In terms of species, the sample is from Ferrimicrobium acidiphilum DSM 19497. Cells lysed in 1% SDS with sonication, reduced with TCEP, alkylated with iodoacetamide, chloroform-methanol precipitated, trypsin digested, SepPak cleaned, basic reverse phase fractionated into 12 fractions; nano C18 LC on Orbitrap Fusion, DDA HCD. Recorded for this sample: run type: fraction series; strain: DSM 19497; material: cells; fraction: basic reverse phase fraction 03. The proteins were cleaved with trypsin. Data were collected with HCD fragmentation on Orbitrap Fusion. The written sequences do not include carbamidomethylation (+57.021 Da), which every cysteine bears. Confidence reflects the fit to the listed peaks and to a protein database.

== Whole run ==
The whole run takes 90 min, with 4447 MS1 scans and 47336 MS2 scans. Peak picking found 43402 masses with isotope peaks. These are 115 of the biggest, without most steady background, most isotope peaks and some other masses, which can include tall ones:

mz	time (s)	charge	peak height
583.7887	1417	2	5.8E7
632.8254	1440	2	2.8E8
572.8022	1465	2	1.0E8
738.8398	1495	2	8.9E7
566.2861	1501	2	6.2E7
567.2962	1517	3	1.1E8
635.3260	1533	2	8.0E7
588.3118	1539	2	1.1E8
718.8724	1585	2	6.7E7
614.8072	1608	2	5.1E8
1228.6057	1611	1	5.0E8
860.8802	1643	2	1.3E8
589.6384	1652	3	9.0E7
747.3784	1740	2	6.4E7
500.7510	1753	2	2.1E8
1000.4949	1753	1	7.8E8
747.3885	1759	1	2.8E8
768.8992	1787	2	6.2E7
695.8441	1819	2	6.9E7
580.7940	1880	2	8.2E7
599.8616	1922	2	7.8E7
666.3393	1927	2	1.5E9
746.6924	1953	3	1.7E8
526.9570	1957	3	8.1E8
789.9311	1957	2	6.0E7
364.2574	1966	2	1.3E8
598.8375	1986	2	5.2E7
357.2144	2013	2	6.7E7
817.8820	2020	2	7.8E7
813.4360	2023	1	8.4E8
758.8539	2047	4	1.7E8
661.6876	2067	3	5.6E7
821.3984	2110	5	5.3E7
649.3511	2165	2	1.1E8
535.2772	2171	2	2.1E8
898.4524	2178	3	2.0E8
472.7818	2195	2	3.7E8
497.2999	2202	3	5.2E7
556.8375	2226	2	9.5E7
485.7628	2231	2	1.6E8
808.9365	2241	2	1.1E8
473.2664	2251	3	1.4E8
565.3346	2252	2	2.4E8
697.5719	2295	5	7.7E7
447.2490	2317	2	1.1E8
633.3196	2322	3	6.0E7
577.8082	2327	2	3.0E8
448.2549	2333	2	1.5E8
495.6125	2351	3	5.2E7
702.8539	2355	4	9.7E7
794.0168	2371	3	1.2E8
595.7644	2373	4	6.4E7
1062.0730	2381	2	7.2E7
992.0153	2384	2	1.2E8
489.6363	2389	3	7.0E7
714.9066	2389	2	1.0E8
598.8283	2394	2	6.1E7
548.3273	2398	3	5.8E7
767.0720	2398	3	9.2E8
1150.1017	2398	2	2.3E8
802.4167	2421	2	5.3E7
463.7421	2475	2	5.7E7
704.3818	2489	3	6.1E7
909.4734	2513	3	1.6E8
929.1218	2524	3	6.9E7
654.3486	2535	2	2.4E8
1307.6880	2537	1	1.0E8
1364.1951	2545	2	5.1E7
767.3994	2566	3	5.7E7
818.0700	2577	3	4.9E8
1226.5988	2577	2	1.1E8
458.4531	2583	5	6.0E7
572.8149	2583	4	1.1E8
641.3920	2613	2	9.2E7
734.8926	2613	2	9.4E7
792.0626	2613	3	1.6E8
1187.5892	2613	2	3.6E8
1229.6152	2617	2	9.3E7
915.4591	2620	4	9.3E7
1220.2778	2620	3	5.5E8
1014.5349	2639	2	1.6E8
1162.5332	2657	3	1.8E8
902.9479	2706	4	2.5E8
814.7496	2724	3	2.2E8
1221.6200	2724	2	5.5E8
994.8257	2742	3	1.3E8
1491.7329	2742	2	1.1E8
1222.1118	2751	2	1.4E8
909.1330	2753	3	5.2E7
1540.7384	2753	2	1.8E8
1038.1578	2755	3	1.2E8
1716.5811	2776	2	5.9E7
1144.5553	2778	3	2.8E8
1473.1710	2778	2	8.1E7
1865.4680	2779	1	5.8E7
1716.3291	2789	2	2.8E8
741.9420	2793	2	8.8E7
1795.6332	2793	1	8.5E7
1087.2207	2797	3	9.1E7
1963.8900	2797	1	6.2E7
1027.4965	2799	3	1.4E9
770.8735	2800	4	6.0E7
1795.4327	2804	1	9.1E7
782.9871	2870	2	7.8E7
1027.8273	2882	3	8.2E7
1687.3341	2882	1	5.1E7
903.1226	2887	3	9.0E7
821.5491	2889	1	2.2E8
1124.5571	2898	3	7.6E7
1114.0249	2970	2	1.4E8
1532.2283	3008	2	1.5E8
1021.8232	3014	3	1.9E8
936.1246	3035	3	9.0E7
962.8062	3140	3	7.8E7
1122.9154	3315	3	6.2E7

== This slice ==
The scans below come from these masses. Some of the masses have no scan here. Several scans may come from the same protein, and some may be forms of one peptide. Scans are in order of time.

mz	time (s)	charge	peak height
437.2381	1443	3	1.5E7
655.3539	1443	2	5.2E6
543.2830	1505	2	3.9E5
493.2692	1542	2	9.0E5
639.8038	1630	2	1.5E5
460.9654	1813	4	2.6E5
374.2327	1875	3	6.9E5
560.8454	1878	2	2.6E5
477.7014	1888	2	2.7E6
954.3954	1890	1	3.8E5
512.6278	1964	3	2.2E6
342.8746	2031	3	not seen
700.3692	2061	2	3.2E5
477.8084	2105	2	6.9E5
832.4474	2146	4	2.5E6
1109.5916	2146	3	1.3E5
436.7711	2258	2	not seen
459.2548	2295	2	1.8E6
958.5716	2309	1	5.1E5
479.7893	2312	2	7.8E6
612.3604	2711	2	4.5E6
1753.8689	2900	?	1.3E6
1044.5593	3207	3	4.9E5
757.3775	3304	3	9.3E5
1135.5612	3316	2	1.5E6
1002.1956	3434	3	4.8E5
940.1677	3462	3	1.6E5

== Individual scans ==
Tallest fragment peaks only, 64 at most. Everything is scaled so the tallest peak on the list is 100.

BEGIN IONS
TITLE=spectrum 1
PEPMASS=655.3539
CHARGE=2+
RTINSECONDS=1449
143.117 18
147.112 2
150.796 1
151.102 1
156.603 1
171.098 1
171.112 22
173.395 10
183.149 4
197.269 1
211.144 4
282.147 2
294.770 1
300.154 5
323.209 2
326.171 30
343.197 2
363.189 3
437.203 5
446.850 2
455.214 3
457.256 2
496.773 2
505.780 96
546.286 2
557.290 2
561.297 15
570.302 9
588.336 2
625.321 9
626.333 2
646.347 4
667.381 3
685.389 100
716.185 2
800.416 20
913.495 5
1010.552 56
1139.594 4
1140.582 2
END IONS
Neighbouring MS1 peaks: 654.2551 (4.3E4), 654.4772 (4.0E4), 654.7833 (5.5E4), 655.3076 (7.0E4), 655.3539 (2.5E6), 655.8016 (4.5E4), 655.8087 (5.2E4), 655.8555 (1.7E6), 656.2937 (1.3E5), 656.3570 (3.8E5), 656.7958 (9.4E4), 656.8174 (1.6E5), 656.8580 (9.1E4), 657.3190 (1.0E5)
Candidate sequences: {"GLEPIDPPKSEK": 0.99}
Source protein: Cytochrome c oxidase subunit 1 (ctaD2, A0A0D8FS82)
Labelled peaks: a2 at 143.12 | y1 at 147.11 | b2 at 171.11 | int. PI-CO at 183.15 | int. PI at 211.14 | b3-H2O at 282.15 | b3 at 300.15 | int. PPK at 323.21 | int. PID at 326.17 | y6++ at 343.20 | y3 at 363.19 | int. EPID at 455.21 | y8++ at 457.26 | y9-H2O++ at 496.77 | y9++ at 505.78 | y10-H2O++ at 561.30 | y10++ at 570.30 | y5 at 588.34 | b6 at 625.32 | precursor-H2O++ at 646.35 | y6-H2O at 667.38 | y6 at 685.39 | y7 at 800.42 | y8 at 913.50 | y9 at 1010.55 | y10 at 1139.59

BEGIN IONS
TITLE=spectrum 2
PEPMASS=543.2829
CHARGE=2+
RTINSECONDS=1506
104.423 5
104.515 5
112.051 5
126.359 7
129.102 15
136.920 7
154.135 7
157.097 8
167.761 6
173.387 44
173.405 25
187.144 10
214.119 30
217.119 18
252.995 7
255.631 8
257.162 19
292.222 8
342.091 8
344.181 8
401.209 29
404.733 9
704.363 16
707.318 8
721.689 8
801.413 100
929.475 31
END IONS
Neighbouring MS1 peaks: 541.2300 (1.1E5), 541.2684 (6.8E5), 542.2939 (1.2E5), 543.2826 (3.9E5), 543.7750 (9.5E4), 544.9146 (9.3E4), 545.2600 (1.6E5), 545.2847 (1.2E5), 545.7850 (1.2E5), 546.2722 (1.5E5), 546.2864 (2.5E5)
Candidate sequences: {"GVGAPTDLEAR": 0.80}
Source protein: Cytochrome c oxidase subunit 1 (ctaD2, A0A0D8FS82), if the peptide is right
Labelled peaks: a2 at 129.10 | b2 at 157.10 | b3 at 214.12 | y7++ at 401.21 | y6 at 704.36 | y7 at 801.41 | y9 at 929.48

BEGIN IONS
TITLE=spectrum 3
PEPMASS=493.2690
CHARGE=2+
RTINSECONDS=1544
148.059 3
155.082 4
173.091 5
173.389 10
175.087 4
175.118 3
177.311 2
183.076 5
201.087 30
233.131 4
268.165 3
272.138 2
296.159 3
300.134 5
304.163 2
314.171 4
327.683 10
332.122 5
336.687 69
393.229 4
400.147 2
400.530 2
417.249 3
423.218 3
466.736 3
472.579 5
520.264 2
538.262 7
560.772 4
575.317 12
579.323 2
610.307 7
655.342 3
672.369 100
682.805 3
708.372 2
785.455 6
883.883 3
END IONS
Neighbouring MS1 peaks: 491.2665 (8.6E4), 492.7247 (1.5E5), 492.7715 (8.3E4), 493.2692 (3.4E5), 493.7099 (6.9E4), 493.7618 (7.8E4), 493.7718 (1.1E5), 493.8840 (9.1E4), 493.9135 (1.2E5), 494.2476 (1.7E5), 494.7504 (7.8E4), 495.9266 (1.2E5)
Candidate sequences: {"EALPGTIQ[Deamidated]R": 0.99}
Source protein: Uncharacterized protein (FEAC_19770, A0A0D8FVH6)
Labelled peaks: int. PG at 155.08 | a2 at 173.09 | y1 at 175.12 | b2-H2O at 183.08 | b2 at 201.09 | int. LPG at 268.17 | b3-H2O at 296.16 | y2 at 304.16 | b3 at 314.17 | y6-H2O++ at 327.68 | y6++ at 336.69 | y7++ at 393.23 | y3 at 417.25 | y5 at 575.32 | y6-NH3 at 655.34 | y6 at 672.37 | y7 at 785.46

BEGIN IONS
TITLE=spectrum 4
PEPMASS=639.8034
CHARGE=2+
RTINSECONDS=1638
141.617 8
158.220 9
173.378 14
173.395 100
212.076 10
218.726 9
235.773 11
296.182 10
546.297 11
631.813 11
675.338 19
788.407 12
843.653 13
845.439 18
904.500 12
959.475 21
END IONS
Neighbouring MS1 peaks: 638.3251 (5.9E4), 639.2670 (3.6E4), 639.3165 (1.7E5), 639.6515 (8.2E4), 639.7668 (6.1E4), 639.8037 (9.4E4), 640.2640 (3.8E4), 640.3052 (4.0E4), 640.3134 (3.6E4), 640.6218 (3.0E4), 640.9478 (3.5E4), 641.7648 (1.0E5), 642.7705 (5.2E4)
Candidate sequences: {"TAM[Oxidation]NGIEEELR": 0.99}
Source protein: UvrABC system protein B (uvrB2, A0A0D8FUI3)
Labelled peaks: y4 at 546.30 | y5 at 675.34 | y6 at 788.41 | y7 at 845.44 | y8 at 959.48

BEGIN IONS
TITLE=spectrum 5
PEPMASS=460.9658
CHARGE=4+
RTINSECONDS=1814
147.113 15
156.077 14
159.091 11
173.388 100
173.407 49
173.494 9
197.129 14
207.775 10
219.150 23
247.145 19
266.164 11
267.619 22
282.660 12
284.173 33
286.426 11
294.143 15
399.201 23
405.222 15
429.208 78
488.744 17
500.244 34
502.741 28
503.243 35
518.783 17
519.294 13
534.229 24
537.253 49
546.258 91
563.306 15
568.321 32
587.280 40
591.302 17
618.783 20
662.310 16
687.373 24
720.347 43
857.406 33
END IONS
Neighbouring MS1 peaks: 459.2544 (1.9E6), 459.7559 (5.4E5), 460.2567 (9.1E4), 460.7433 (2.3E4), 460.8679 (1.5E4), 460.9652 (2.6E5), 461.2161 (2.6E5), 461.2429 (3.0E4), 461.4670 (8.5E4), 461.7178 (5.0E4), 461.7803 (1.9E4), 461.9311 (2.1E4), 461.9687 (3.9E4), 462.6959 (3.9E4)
Candidate sequences: {"RTFWEHFSYSTDHK": 0.99}
Source protein: Cytochrome c oxidase subunit 1 (ctaD2, A0A0D8FS82)
Labelled peaks: y1 at 147.11 | immonium W at 159.09 | y2-H2O at 266.16 | y2 at 284.17 | y5++ at 294.14 | y3 at 399.20 | b3 at 405.22 | b6++ at 429.21 | y4 at 500.24 | b7++ at 502.74 | b7++ 13C at 503.24 | b8-H2O++ at 537.25 | b8++ at 546.26 | a4 at 563.31 | y5 at 587.28 | b4 at 591.30 | b9-H2O++ at 618.78 | b5 at 720.35 | b6 at 857.41

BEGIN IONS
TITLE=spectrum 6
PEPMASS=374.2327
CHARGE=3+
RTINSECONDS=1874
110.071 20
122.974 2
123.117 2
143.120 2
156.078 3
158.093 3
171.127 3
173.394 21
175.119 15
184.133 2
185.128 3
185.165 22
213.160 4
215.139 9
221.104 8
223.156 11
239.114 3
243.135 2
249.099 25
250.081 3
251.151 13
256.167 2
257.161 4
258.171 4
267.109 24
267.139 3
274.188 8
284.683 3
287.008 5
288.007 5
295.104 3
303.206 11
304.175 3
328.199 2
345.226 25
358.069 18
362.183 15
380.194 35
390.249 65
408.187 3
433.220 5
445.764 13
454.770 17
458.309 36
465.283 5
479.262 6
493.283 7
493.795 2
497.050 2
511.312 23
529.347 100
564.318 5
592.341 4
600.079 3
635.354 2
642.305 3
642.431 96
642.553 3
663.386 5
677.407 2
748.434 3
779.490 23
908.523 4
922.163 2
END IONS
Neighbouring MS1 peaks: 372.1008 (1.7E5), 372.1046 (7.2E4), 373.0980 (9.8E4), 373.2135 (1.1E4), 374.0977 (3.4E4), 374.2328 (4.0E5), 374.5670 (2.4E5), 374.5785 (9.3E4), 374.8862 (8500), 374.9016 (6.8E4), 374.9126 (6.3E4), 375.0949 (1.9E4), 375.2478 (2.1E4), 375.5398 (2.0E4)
Candidate sequences: {"VLEHLALAVR": 0.99}
Source protein: ABC transporter domain-containing protein (FEAC_06090, A0A0D8FWL7)
Labelled peaks: immonium H at 110.07 | y1-NH3 at 158.09 | y1 at 175.12 | int. LA at 185.13 | a2 at 185.17 | b2 at 213.16 | int. LE-CO at 215.14 | int. HL-CO at 223.16 | int. EH-CO at 239.11 | int. LE at 243.14 | int. EH-H2O at 249.10 | int. HL at 251.15 | int. ALA at 256.17 | y2-NH3 at 257.16 | int. EH at 267.11 | y2 at 274.19 | y3-NH3 at 328.20 | y3 at 345.23 | int. LEH-H2O at 362.18 | int. LEH at 380.19 | y7++ at 390.25 | y8-H2O++ at 445.76 | y8++ at 454.77 | y4 at 458.31 | b4 at 479.26 | y9++ at 511.31 | y5 at 529.35 | b5 at 592.34 | y6 at 642.43 | b6 at 663.39 | y7 at 779.49

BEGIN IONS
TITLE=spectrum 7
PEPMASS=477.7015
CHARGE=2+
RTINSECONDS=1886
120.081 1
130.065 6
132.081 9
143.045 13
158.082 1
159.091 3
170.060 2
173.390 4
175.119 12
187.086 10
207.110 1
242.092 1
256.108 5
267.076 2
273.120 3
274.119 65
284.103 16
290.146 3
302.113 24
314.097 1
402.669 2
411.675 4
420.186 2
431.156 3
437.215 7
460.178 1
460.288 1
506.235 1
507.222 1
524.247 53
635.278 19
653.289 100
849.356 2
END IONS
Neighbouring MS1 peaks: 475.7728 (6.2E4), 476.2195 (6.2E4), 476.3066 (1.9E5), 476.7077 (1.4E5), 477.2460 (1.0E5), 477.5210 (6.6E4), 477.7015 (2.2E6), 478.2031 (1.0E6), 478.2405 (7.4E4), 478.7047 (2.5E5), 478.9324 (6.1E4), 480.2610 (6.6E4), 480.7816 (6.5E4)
Candidate sequences: {"DWESFDR": 0.99}
Source protein: Urocanate hydratase (hutU, A0A0D8FVF6)
Labelled peaks: immonium F at 120.08 | immonium W at 159.09 | y1 at 175.12 | y2-NH3 at 273.12 | a2 at 274.12 | b2-H2O at 284.10 | y2 at 290.15 | b2 at 302.11 | y6-NH3++ at 411.68 | y6++ at 420.19 | b3 at 431.16 | y3 at 437.22 | y4-H2O at 506.24 | y4-NH3 at 507.22 | y4 at 524.25 | y5-H2O at 635.28 | y5 at 653.29

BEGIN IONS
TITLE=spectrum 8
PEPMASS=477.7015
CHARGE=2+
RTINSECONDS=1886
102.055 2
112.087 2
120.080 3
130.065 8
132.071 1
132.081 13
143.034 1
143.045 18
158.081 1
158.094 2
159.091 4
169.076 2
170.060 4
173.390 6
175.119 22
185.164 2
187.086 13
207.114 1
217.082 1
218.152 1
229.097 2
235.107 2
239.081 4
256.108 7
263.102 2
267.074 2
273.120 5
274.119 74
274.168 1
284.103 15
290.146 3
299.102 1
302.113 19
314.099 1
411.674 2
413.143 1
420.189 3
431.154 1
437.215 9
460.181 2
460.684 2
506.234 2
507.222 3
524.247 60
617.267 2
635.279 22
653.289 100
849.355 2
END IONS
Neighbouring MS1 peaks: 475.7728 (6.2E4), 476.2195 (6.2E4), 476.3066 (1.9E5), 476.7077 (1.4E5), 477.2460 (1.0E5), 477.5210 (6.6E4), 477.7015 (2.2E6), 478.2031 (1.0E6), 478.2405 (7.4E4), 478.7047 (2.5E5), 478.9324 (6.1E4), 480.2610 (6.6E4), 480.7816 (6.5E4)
Same precursor as scan 7 and at about the same time. Recurring here: that scan's b2, b3, y1, y2, y3, y4, y5 and y6++.
Candidate sequences: {"DWESFDR": 0.99}
Source protein: Urocanate hydratase (hutU, A0A0D8FVF6)
Labelled peaks: immonium E at 102.06 | immonium R-NH3 at 112.09 | immonium F at 120.08 | y1-NH3 at 158.09 | immonium W at 159.09 | y1 at 175.12 | int. SF-CO at 207.11 | int. ES at 217.08 | int. SF at 235.11 | int. FD at 263.10 | y2-NH3 at 273.12 | a2 at 274.12 | b2-H2O at 284.10 | y2 at 290.15 | b2 at 302.11 | y6-NH3++ at 411.67 | b3-H2O at 413.14 | y6++ at 420.19 | b3 at 431.15 | y3 at 437.22 | y4-H2O at 506.23 | y4-NH3 at 507.22 | y4 at 524.25 | y5-H2O at 635.28 | y5 at 653.29

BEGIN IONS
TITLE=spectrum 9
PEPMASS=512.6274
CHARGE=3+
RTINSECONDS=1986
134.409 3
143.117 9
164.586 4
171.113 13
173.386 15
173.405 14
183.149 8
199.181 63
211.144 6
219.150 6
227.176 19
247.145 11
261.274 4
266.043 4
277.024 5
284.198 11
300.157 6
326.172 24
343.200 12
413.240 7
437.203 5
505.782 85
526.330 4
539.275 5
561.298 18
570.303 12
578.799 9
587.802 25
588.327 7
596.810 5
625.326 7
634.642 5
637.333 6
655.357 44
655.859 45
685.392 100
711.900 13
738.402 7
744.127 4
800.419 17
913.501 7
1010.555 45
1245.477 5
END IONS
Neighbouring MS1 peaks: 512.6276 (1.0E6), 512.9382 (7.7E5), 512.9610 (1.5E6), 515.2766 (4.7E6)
Compared with scan 1, this peptide measures about 226.17 Da heavier. Shared peaks include that scan's y6, y6++, y7, y8, y9, y9++ and y10++. Moved by the same mass: that scan's b3 to 526.33 (b5 here).
Candidate sequences: {"LLGLEPIDPPKSEK": 0.99}
Source protein: Cytochrome c oxidase subunit 1 (ctaD2, A0A0D8FS82)
Labelled peaks: int. LG-CO at 143.12 | int. LG at 171.11 | int. PI-CO at 183.15 | a2 at 199.18 | int. PI at 211.14 | b2 at 227.18 | b3 at 284.20 | int. GLE at 300.16 | int. PID at 326.17 | y6++ at 343.20 | int. LGLE at 413.24 | y9++ at 505.78 | b5 at 526.33 | y10-H2O++ at 561.30 | y10++ at 570.30 | y12++ at 655.36 | y12++ 13C at 655.86 | y6 at 685.39 | y13++ at 711.90 | y7 at 800.42 | y8 at 913.50 | y9 at 1010.56

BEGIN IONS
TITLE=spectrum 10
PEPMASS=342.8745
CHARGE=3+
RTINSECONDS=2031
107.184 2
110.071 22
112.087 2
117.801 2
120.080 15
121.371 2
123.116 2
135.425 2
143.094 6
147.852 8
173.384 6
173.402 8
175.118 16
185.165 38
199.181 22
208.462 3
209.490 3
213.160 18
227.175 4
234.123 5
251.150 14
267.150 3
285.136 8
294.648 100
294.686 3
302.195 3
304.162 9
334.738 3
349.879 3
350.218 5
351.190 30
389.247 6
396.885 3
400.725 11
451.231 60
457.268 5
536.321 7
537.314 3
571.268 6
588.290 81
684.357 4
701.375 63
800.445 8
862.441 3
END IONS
Candidate sequences: {"LLVLHFER": 0.99}
Source protein: Ubiquinone/menaquinone biosynthesis C-methyltransferase UbiE (ubiE2, A0A0D8FUA6)
Labelled peaks: immonium H at 110.07 | immonium R-NH3 at 112.09 | immonium F at 120.08 | y1 at 175.12 | int. LV-CO at 185.17 | a2 at 199.18 | int. LV at 213.16 | b2 at 227.18 | int. LH at 251.15 | int. HF at 285.14 | y4++ at 294.65 | y2 at 304.16 | int. VLH at 350.22 | y5++ at 351.19 | y6++ at 400.73 | y3 at 451.23 | y7++ at 457.27 | y4-NH3 at 571.27 | y4 at 588.29 | y5 at 701.38 | y6 at 800.45

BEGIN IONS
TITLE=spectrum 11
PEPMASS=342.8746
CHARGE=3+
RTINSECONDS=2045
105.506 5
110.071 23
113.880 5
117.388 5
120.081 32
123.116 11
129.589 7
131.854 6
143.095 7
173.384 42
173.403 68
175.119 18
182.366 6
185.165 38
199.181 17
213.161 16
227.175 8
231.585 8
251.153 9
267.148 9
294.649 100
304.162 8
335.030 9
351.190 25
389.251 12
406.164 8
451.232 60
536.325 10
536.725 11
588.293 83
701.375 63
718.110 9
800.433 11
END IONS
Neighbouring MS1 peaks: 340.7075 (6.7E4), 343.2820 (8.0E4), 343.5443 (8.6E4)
The same precursor as scan 10 and at about the same time. Recurring here: scan 10's y1, y2, y3, y4, y4++, y5, y5++ and y6.
Candidate sequences: {"LLVLHFER": 0.99}
Source protein: Ubiquinone/menaquinone biosynthesis C-methyltransferase UbiE (ubiE2, A0A0D8FUA6)
Labelled peaks: immonium H at 110.07 | immonium F at 120.08 | y1 at 175.12 | int. LV-CO at 185.17 | a2 at 199.18 | int. LV at 213.16 | b2 at 227.18 | int. LH at 251.15 | y4++ at 294.65 | y2 at 304.16 | y5++ at 351.19 | y3 at 451.23 | y4 at 588.29 | y5 at 701.38 | y6 at 800.43

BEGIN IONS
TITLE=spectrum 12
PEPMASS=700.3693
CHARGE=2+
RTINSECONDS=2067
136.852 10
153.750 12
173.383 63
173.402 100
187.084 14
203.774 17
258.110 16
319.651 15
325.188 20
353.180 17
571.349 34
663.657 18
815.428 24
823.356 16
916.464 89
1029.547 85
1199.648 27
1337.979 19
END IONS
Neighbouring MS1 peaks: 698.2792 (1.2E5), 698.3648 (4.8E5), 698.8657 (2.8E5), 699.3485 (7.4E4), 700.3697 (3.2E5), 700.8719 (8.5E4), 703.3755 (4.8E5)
Candidate sequences: {"EAGLLTEN[Deamidated]PDLVK": 0.95}
Source protein: Glucokinase (glkA, A0A0D8FYT2)
Labelled peaks: b3 at 258.11 | b4-H2O at 353.18 | y5 at 571.35 | y7 at 815.43 | y8 at 916.46 | y9 at 1029.55 | y11 at 1199.65

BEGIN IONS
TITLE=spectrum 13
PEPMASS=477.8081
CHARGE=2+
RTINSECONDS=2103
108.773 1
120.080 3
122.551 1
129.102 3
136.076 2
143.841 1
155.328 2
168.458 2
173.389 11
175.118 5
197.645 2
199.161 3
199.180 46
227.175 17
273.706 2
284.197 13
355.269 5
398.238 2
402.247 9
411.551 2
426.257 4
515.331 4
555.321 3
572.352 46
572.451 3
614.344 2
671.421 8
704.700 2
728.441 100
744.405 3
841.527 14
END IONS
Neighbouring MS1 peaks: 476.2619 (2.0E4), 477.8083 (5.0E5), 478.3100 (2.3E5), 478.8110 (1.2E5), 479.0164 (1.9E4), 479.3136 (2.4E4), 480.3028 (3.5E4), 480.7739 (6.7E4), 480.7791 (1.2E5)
Candidate sequences: {"LLGVGLGAVR": 0.99}
Source protein: Holo-[acyl-carrier-protein] synthase (acpS, A0A0D8FYR7)
Labelled peaks: y1 at 175.12 | a2 at 199.18 | b2 at 227.18 | b3 at 284.20 | y4 at 402.25 | y5 at 515.33 | y6-NH3 at 555.32 | y6 at 572.35 | y7 at 671.42 | y8 at 728.44 | y9 at 841.53

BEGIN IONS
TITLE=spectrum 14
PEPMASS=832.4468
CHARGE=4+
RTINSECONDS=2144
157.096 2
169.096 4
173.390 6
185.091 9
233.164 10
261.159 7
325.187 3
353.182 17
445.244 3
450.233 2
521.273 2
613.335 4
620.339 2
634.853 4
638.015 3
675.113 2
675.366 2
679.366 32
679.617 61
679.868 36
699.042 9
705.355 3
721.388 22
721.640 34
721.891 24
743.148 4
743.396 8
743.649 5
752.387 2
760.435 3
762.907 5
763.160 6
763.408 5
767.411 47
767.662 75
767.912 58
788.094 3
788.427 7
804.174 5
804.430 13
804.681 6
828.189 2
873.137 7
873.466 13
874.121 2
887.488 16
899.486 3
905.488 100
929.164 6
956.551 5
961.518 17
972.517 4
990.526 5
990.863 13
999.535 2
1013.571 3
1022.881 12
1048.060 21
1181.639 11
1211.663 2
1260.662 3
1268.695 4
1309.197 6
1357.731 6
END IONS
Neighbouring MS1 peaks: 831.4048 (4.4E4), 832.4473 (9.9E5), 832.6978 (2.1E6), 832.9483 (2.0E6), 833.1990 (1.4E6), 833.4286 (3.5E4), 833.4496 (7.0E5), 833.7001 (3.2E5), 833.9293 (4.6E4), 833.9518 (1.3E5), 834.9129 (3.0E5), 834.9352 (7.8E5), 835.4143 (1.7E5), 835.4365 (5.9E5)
Candidate sequences: {"LFPSPAPPSAPAVPSHPTLGHGPTGPVSVLQTGR": 0.99}
Source protein: a variant or close relative of Uncharacterized protein (FEAC_02990, A0A0D8FYV4)
Labelled peaks: a2 at 233.16 | b2 at 261.16 | int. PSPA at 353.18 | b4 at 445.24 | int. PSPAP at 450.23 | int. PAPPSA at 521.27 | b6 at 613.34 | y13++ at 634.85 | y21+++ at 699.04 | y31++++ at 743.15 | y7-NH3 at 743.40 | y7 at 760.44 | y32++++ at 767.41 | y32++++ 13C at 767.66 | y32++++ 13C2 at 767.91 | y24+++ at 788.09 | y16++ at 788.43 | y33++++ at 804.17 | y33++++ 13C at 804.43 | y33++++ 13C2 at 804.68 | precursor-NH3++++ at 828.19 | y27+++ at 873.14 | y27+++ 13C at 873.47 | y18++ at 887.49 | y28+++ at 905.49 | y29+++ at 929.16 | y9 at 956.55 | b20++ at 961.52 | y31+++ at 990.53 | y31+++ 13C at 990.86 | y20++ at 999.54 | y10 at 1013.57 | y32+++ at 1022.88 | y21++ at 1048.06 | y24++ at 1181.64 | y12 at 1211.66 | y26++ at 1260.66 | y13 at 1268.70 | y27++ at 1309.20 | y28++ at 1357.73

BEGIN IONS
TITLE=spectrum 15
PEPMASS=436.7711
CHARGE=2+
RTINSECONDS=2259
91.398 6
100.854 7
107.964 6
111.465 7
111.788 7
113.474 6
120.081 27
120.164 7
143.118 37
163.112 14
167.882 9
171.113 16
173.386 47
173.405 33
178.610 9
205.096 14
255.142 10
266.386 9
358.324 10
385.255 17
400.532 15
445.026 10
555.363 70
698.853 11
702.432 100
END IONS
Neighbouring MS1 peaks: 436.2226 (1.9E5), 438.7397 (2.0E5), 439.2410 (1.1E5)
Candidate sequences: {"AVFGLLPR": 0.90}
Source protein: High-affinity branched-chain amino acid transport ATP-binding protein LivF (livF3, A0A0D8FS19)
Labelled peaks: immonium F at 120.08 | a2 at 143.12 | b2 at 171.11 | int. FG at 205.10 | y2-NH3 at 255.14 | y3 at 385.26 | y5 at 555.36 | y6 at 702.43

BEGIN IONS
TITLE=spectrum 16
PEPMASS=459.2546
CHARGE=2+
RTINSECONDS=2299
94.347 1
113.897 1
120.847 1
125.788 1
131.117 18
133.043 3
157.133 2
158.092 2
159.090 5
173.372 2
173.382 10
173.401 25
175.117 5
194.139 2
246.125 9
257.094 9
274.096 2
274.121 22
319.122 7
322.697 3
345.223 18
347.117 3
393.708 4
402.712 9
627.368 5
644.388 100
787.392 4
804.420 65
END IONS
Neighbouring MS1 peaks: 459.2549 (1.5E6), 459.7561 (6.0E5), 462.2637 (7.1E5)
Candidate sequences: {"ICWLGLR": 0.95}
Source protein: Urocanate hydratase (hutU, A0A0D8FVF6)
Labelled peaks: immonium C(cam) at 133.04 | y1-NH3 at 158.09 | immonium W at 159.09 | y1 at 175.12 | a2 at 246.13 | b2 at 274.12 | int. CW-CO at 319.12 | y5++ at 322.70 | y3 at 345.22 | int. CW at 347.12 | y6++ at 402.71 | y5-NH3 at 627.37 | y5 at 644.39 | y6-NH3 at 787.39 | y6 at 804.42

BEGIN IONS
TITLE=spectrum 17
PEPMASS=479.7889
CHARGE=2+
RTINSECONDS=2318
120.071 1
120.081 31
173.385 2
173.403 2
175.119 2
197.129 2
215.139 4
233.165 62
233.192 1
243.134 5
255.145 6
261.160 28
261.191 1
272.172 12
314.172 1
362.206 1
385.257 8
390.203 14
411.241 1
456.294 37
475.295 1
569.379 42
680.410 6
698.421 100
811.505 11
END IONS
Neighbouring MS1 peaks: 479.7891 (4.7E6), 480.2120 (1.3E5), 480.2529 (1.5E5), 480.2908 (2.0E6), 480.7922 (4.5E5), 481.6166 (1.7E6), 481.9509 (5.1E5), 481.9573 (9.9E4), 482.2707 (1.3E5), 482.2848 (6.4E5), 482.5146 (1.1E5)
Candidate sequences: {"FLEIALPR": 0.99}
Source protein: Uncharacterized protein (FEAC_19770, A0A0D8FVH6)
Labelled peaks: immonium F at 120.08 | y1 at 175.12 | int. LE-CO at 215.14 | a2 at 233.17 | int. LE at 243.13 | y2-NH3 at 255.15 | b2 at 261.16 | y2 at 272.17 | int. EIA at 314.17 | a3 at 362.21 | y3 at 385.26 | b3 at 390.20 | y4 at 456.29 | y5 at 569.38 | y6-H2O at 680.41 | y6 at 698.42 | y7 at 811.51

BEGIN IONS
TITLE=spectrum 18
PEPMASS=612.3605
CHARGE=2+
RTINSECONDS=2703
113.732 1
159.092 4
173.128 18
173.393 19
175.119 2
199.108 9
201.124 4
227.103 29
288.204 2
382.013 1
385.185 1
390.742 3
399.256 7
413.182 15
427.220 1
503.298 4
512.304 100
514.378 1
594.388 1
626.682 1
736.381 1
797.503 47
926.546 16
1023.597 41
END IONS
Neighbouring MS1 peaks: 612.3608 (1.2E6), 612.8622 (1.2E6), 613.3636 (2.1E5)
Candidate sequences: {"SLPEWPLILR": 0.99}
Source protein: Ubiquinone/menaquinone biosynthesis C-methyltransferase UbiE (ubiE2, A0A0D8FUA6)
Labelled peaks: immonium W at 159.09 | a2 at 173.13 | y1 at 175.12 | int. PE-CO at 199.11 | b2 at 201.12 | int. PE at 227.10 | y2 at 288.20 | y6-NH3++ at 390.74 | y6++ at 399.26 | int. PEW at 413.18 | b4 at 427.22 | y8-H2O++ at 503.30 | y8++ at 512.30 | y6 at 797.50 | y7 at 926.55 | y8 at 1023.60

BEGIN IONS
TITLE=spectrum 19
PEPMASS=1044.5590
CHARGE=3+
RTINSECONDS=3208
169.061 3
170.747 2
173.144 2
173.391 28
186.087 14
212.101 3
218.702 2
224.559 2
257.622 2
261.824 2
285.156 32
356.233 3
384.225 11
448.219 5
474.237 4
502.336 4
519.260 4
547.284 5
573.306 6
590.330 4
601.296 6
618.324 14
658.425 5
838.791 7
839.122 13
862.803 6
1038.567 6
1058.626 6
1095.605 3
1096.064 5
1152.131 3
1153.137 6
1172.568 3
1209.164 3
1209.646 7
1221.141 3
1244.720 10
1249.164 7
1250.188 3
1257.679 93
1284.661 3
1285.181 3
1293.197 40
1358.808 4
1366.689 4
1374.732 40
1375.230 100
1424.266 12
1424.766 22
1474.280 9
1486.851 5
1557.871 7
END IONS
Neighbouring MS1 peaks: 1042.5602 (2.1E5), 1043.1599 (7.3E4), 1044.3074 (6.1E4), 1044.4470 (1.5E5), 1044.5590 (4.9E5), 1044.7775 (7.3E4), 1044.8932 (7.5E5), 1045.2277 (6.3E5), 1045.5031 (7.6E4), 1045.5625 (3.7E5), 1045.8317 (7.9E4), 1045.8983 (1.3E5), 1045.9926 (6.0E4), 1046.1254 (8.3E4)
Candidate sequences: {"GQVVYAPNLDQEFLAELSVSALEGVLNKK": 0.99}
Source protein: Glucokinase (glkA, A0A0D8FYT2)
Labelled peaks: b2-NH3 at 169.06 | b2 at 186.09 | int. PN at 212.10 | b3 at 285.16 | a4 at 356.23 | b4 at 384.23 | y4 at 502.34 | b5 at 547.28 | a6 at 590.33 | b6-NH3 at 601.30 | b6 at 618.32 | y6 at 658.43 | precursor-H2O+++ at 1038.57 | y10 at 1058.63 | y21++ at 1152.13 | y22++ at 1209.16 | y12 at 1244.72 | y23-NH3++ at 1249.16 | y23++ at 1257.68 | y24++ at 1293.20 | y25++ at 1374.73 | y25++ 13C at 1375.23 | y26++ at 1424.27 | y26++ 13C at 1424.77 | y14 at 1486.85 | y15 at 1557.87

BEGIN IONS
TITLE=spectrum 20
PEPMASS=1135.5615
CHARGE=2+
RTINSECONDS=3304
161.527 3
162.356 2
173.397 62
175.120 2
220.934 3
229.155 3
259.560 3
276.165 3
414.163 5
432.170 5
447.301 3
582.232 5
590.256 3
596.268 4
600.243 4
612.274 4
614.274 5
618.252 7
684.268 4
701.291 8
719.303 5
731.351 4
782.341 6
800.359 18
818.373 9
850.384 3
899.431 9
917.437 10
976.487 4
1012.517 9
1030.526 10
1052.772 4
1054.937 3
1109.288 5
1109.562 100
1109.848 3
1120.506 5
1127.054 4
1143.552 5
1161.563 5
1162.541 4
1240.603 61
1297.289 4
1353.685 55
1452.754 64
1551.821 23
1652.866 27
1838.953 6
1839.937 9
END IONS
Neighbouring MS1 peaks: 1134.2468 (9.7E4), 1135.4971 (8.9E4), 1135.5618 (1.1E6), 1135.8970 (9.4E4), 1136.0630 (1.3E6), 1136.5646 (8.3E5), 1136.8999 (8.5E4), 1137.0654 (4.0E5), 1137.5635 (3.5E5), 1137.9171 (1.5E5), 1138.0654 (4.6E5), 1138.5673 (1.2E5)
Candidate sequences: {"STDGAWTVVLMPEFFALETR": 0.99}
Source protein: TIGR04255 family protein (FEAC_19990, A0A0D8FTL0)
Labelled peaks: y1 at 175.12 | y2 at 276.17 | b5-H2O at 414.16 | b5 at 432.17 | a6 at 590.26 | b6-H2O at 600.24 | b6 at 618.25 | b7-H2O at 701.29 | b7 at 719.30 | b8-H2O at 800.36 | b8 at 818.37 | b9-H2O at 899.43 | b9 at 917.44 | y8 at 1012.52 | b10 at 1030.53 | y9 at 1109.56 | precursor-NH3++ at 1127.05 | b11-H2O at 1143.55 | b11 at 1161.56 | y10 at 1240.60 | y11 at 1353.69 | y12 at 1452.75 | y13 at 1551.82 | y14 at 1652.87 | y15 at 1838.95

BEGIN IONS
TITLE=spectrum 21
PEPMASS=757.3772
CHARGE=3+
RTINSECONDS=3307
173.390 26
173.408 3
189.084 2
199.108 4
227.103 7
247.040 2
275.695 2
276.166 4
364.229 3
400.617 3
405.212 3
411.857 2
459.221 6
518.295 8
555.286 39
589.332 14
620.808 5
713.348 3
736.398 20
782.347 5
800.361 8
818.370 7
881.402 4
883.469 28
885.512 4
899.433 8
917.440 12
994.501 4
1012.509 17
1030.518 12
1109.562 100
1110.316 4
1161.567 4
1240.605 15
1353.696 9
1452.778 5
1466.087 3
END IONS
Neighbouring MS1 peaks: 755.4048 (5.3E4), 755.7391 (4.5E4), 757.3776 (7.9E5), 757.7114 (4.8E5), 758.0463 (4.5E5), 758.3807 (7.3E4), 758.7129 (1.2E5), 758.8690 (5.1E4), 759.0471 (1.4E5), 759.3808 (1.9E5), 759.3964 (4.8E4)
The same neutral mass as scan 20, in a different charge state and at about the same time. The peaks in common include scan 20's b10, b11, y2, y8, y9, y10, y11 and y12.
Candidate sequences: {"STDGAWTVVLMPEFFALETR": 0.99}
Source protein: TIGR04255 family protein (FEAC_19990, A0A0D8FTL0)
Labelled peaks: b2 at 189.08 | int. PE-CO at 199.11 | int. PE at 227.10 | y2 at 276.17 | y3 at 405.21 | y4 at 518.30 | y9++ at 555.29 | y5 at 589.33 | y10++ at 620.81 | y6 at 736.40 | b8-H2O at 800.36 | b8 at 818.37 | y7 at 883.47 | b9-H2O at 899.43 | b9 at 917.44 | y8-H2O at 994.50 | y8 at 1012.51 | b10 at 1030.52 | y9 at 1109.56 | b11 at 1161.57 | y10 at 1240.61 | y11 at 1353.70 | y12 at 1452.78

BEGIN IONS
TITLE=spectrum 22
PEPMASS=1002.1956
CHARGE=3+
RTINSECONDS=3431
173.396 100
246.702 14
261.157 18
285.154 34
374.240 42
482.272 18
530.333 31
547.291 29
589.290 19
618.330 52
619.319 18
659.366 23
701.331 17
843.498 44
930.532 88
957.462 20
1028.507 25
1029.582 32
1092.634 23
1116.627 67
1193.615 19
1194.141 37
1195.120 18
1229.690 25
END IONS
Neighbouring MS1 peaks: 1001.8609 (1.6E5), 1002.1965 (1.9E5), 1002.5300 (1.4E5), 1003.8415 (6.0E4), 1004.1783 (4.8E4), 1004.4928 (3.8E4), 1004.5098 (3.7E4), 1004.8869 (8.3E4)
Candidate sequences: {"GQVVYAPNLDQEFLAELSVSALEGVLNK at M+1": 0.90}
Source protein: Glucokinase (glkA, A0A0D8FYT2)
Labelled peaks: y2 at 261.16 | b3 at 285.15 | y3 at 374.24 | y5 at 530.33 | b5 at 547.29 | b6 at 618.33 | y6 at 659.37 | y8 at 843.50 | y9 at 930.53 | y10 at 1029.58 | y11 at 1116.63 | y22++ at 1193.62 | y12 at 1229.69

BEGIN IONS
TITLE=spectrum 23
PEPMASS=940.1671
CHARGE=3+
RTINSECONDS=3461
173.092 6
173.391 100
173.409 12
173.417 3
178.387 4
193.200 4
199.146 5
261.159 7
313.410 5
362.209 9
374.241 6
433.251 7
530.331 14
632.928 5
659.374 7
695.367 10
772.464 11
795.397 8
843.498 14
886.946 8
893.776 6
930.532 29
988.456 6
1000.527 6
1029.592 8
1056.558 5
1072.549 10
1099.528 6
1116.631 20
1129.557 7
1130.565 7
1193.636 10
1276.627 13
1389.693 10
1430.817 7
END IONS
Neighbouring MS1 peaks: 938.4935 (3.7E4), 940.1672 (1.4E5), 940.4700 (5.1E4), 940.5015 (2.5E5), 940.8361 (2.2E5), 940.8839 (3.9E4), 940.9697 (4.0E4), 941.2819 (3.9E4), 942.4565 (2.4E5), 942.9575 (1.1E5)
Candidate sequences: {"VVYAPNLDQEFLAELSVSALEGVLNK": 0.99}
Source protein: Glucokinase (glkA, A0A0D8FYT2)
Labelled peaks: b2 at 199.15 | y2 at 261.16 | b3 at 362.21 | y3 at 374.24 | b4 at 433.25 | y5 at 530.33 | y6 at 659.37 | y7 at 772.46 | y8 at 843.50 | y9 at 930.53 | b9 at 1000.53 | y10 at 1029.59 | y11 at 1116.63 | b10 at 1129.56 | b10 13C at 1130.57 | y22++ at 1193.64 | b11 at 1276.63

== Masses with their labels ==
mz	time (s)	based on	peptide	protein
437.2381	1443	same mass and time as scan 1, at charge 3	GLEPIDPPKSEK	ctaD2
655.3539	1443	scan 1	GLEPIDPPKSEK	ctaD2
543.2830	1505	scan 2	GVGAPTDLEAR (uncertain)	ctaD2, if the peptide is right
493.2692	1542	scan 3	EALPGTIQ[Deamidated]R	Uncharacterized protein (A0A0D8FVH6)
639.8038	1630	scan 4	TAM[Oxidation]NGIEEELR	uvrB2
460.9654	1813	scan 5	RTFWEHFSYSTDHK	ctaD2
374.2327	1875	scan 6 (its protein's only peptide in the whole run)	VLEHLALAVR	ABC transporter domain-containing protein (A0A0D8FWL7) (rests on one peptide)
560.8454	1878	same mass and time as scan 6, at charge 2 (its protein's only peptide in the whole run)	VLEHLALAVR	ABC transporter domain-containing protein (A0A0D8FWL7) (rests on one peptide)
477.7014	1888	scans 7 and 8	DWESFDR	hutU
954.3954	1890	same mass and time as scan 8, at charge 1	DWESFDR	hutU
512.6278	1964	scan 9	LLGLEPIDPPKSEK	ctaD2
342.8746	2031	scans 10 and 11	LLVLHFER	ubiE2
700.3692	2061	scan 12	EAGLLTEN[Deamidated]PDLVK	glkA
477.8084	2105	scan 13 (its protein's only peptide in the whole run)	LLGVGLGAVR	acpS (rests on one peptide)
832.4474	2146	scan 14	LFPSPAPPSAPAVPSHPTLGHGPTGPVSVLQTGR	a variant or close relative of Uncharacterized protein (A0A0D8FYV4)
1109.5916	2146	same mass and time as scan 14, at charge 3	LFPSPAPPSAPAVPSHPTLGHGPTGPVSVLQTGR	a variant or close relative of Uncharacterized protein (A0A0D8FYV4)
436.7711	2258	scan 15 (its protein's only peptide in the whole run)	AVFGLLPR	livF3 (rests on one peptide)
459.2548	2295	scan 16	ICWLGLR	hutU
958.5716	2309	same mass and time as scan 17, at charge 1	FLEIALPR	Uncharacterized protein (A0A0D8FVH6)
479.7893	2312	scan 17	FLEIALPR	Uncharacterized protein (A0A0D8FVH6)
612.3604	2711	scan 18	SLPEWPLILR	ubiE2
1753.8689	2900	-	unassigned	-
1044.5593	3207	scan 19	GQVVYAPNLDQEFLAELSVSALEGVLNKK	glkA
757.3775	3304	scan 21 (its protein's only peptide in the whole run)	STDGAWTVVLMPEFFALETR	TIGR04255 family protein (A0A0D8FTL0) (rests on one peptide)
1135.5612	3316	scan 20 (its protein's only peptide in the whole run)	STDGAWTVVLMPEFFALETR	TIGR04255 family protein (A0A0D8FTL0) (rests on one peptide)
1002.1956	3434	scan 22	GQVVYAPNLDQEFLAELSVSALEGVLNK at M+1	glkA
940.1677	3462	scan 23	VVYAPNLDQEFLAELSVSALEGVLNK	glkA

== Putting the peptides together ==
- Scans 1, 5 and 9: 3 peptides of Cytochrome c oxidase subunit 1 (ctaD2, A0A0D8FS82). These scans cover residues 96-123 of its 649 residues. Scan 2 may belong here too.
- Scans 3 and 17: 2 peptides of Uncharacterized protein (FEAC_19770, A0A0D8FVH6). These scans cover residues 173-180 and 220-228 of its 304 residues.
- Scans 7, 8 and 16: 2 peptides of Urocanate hydratase (hutU, A0A0D8FVF6). These scans cover residues 60-66 and 407-413 of its 554 residues.
- Scans 10, 11 and 18: 2 peptides of Ubiquinone/menaquinone biosynthesis C-methyltransferase UbiE (ubiE2, A0A0D8FUA6). These scans cover residues 8-17 and 242-249 of its 251 residues.
- Scans 12, 19, 22 and 23: 4 peptides of Glucokinase (glkA, A0A0D8FYT2). These scans cover residues 71-99 and 182-194 of its 292 residues.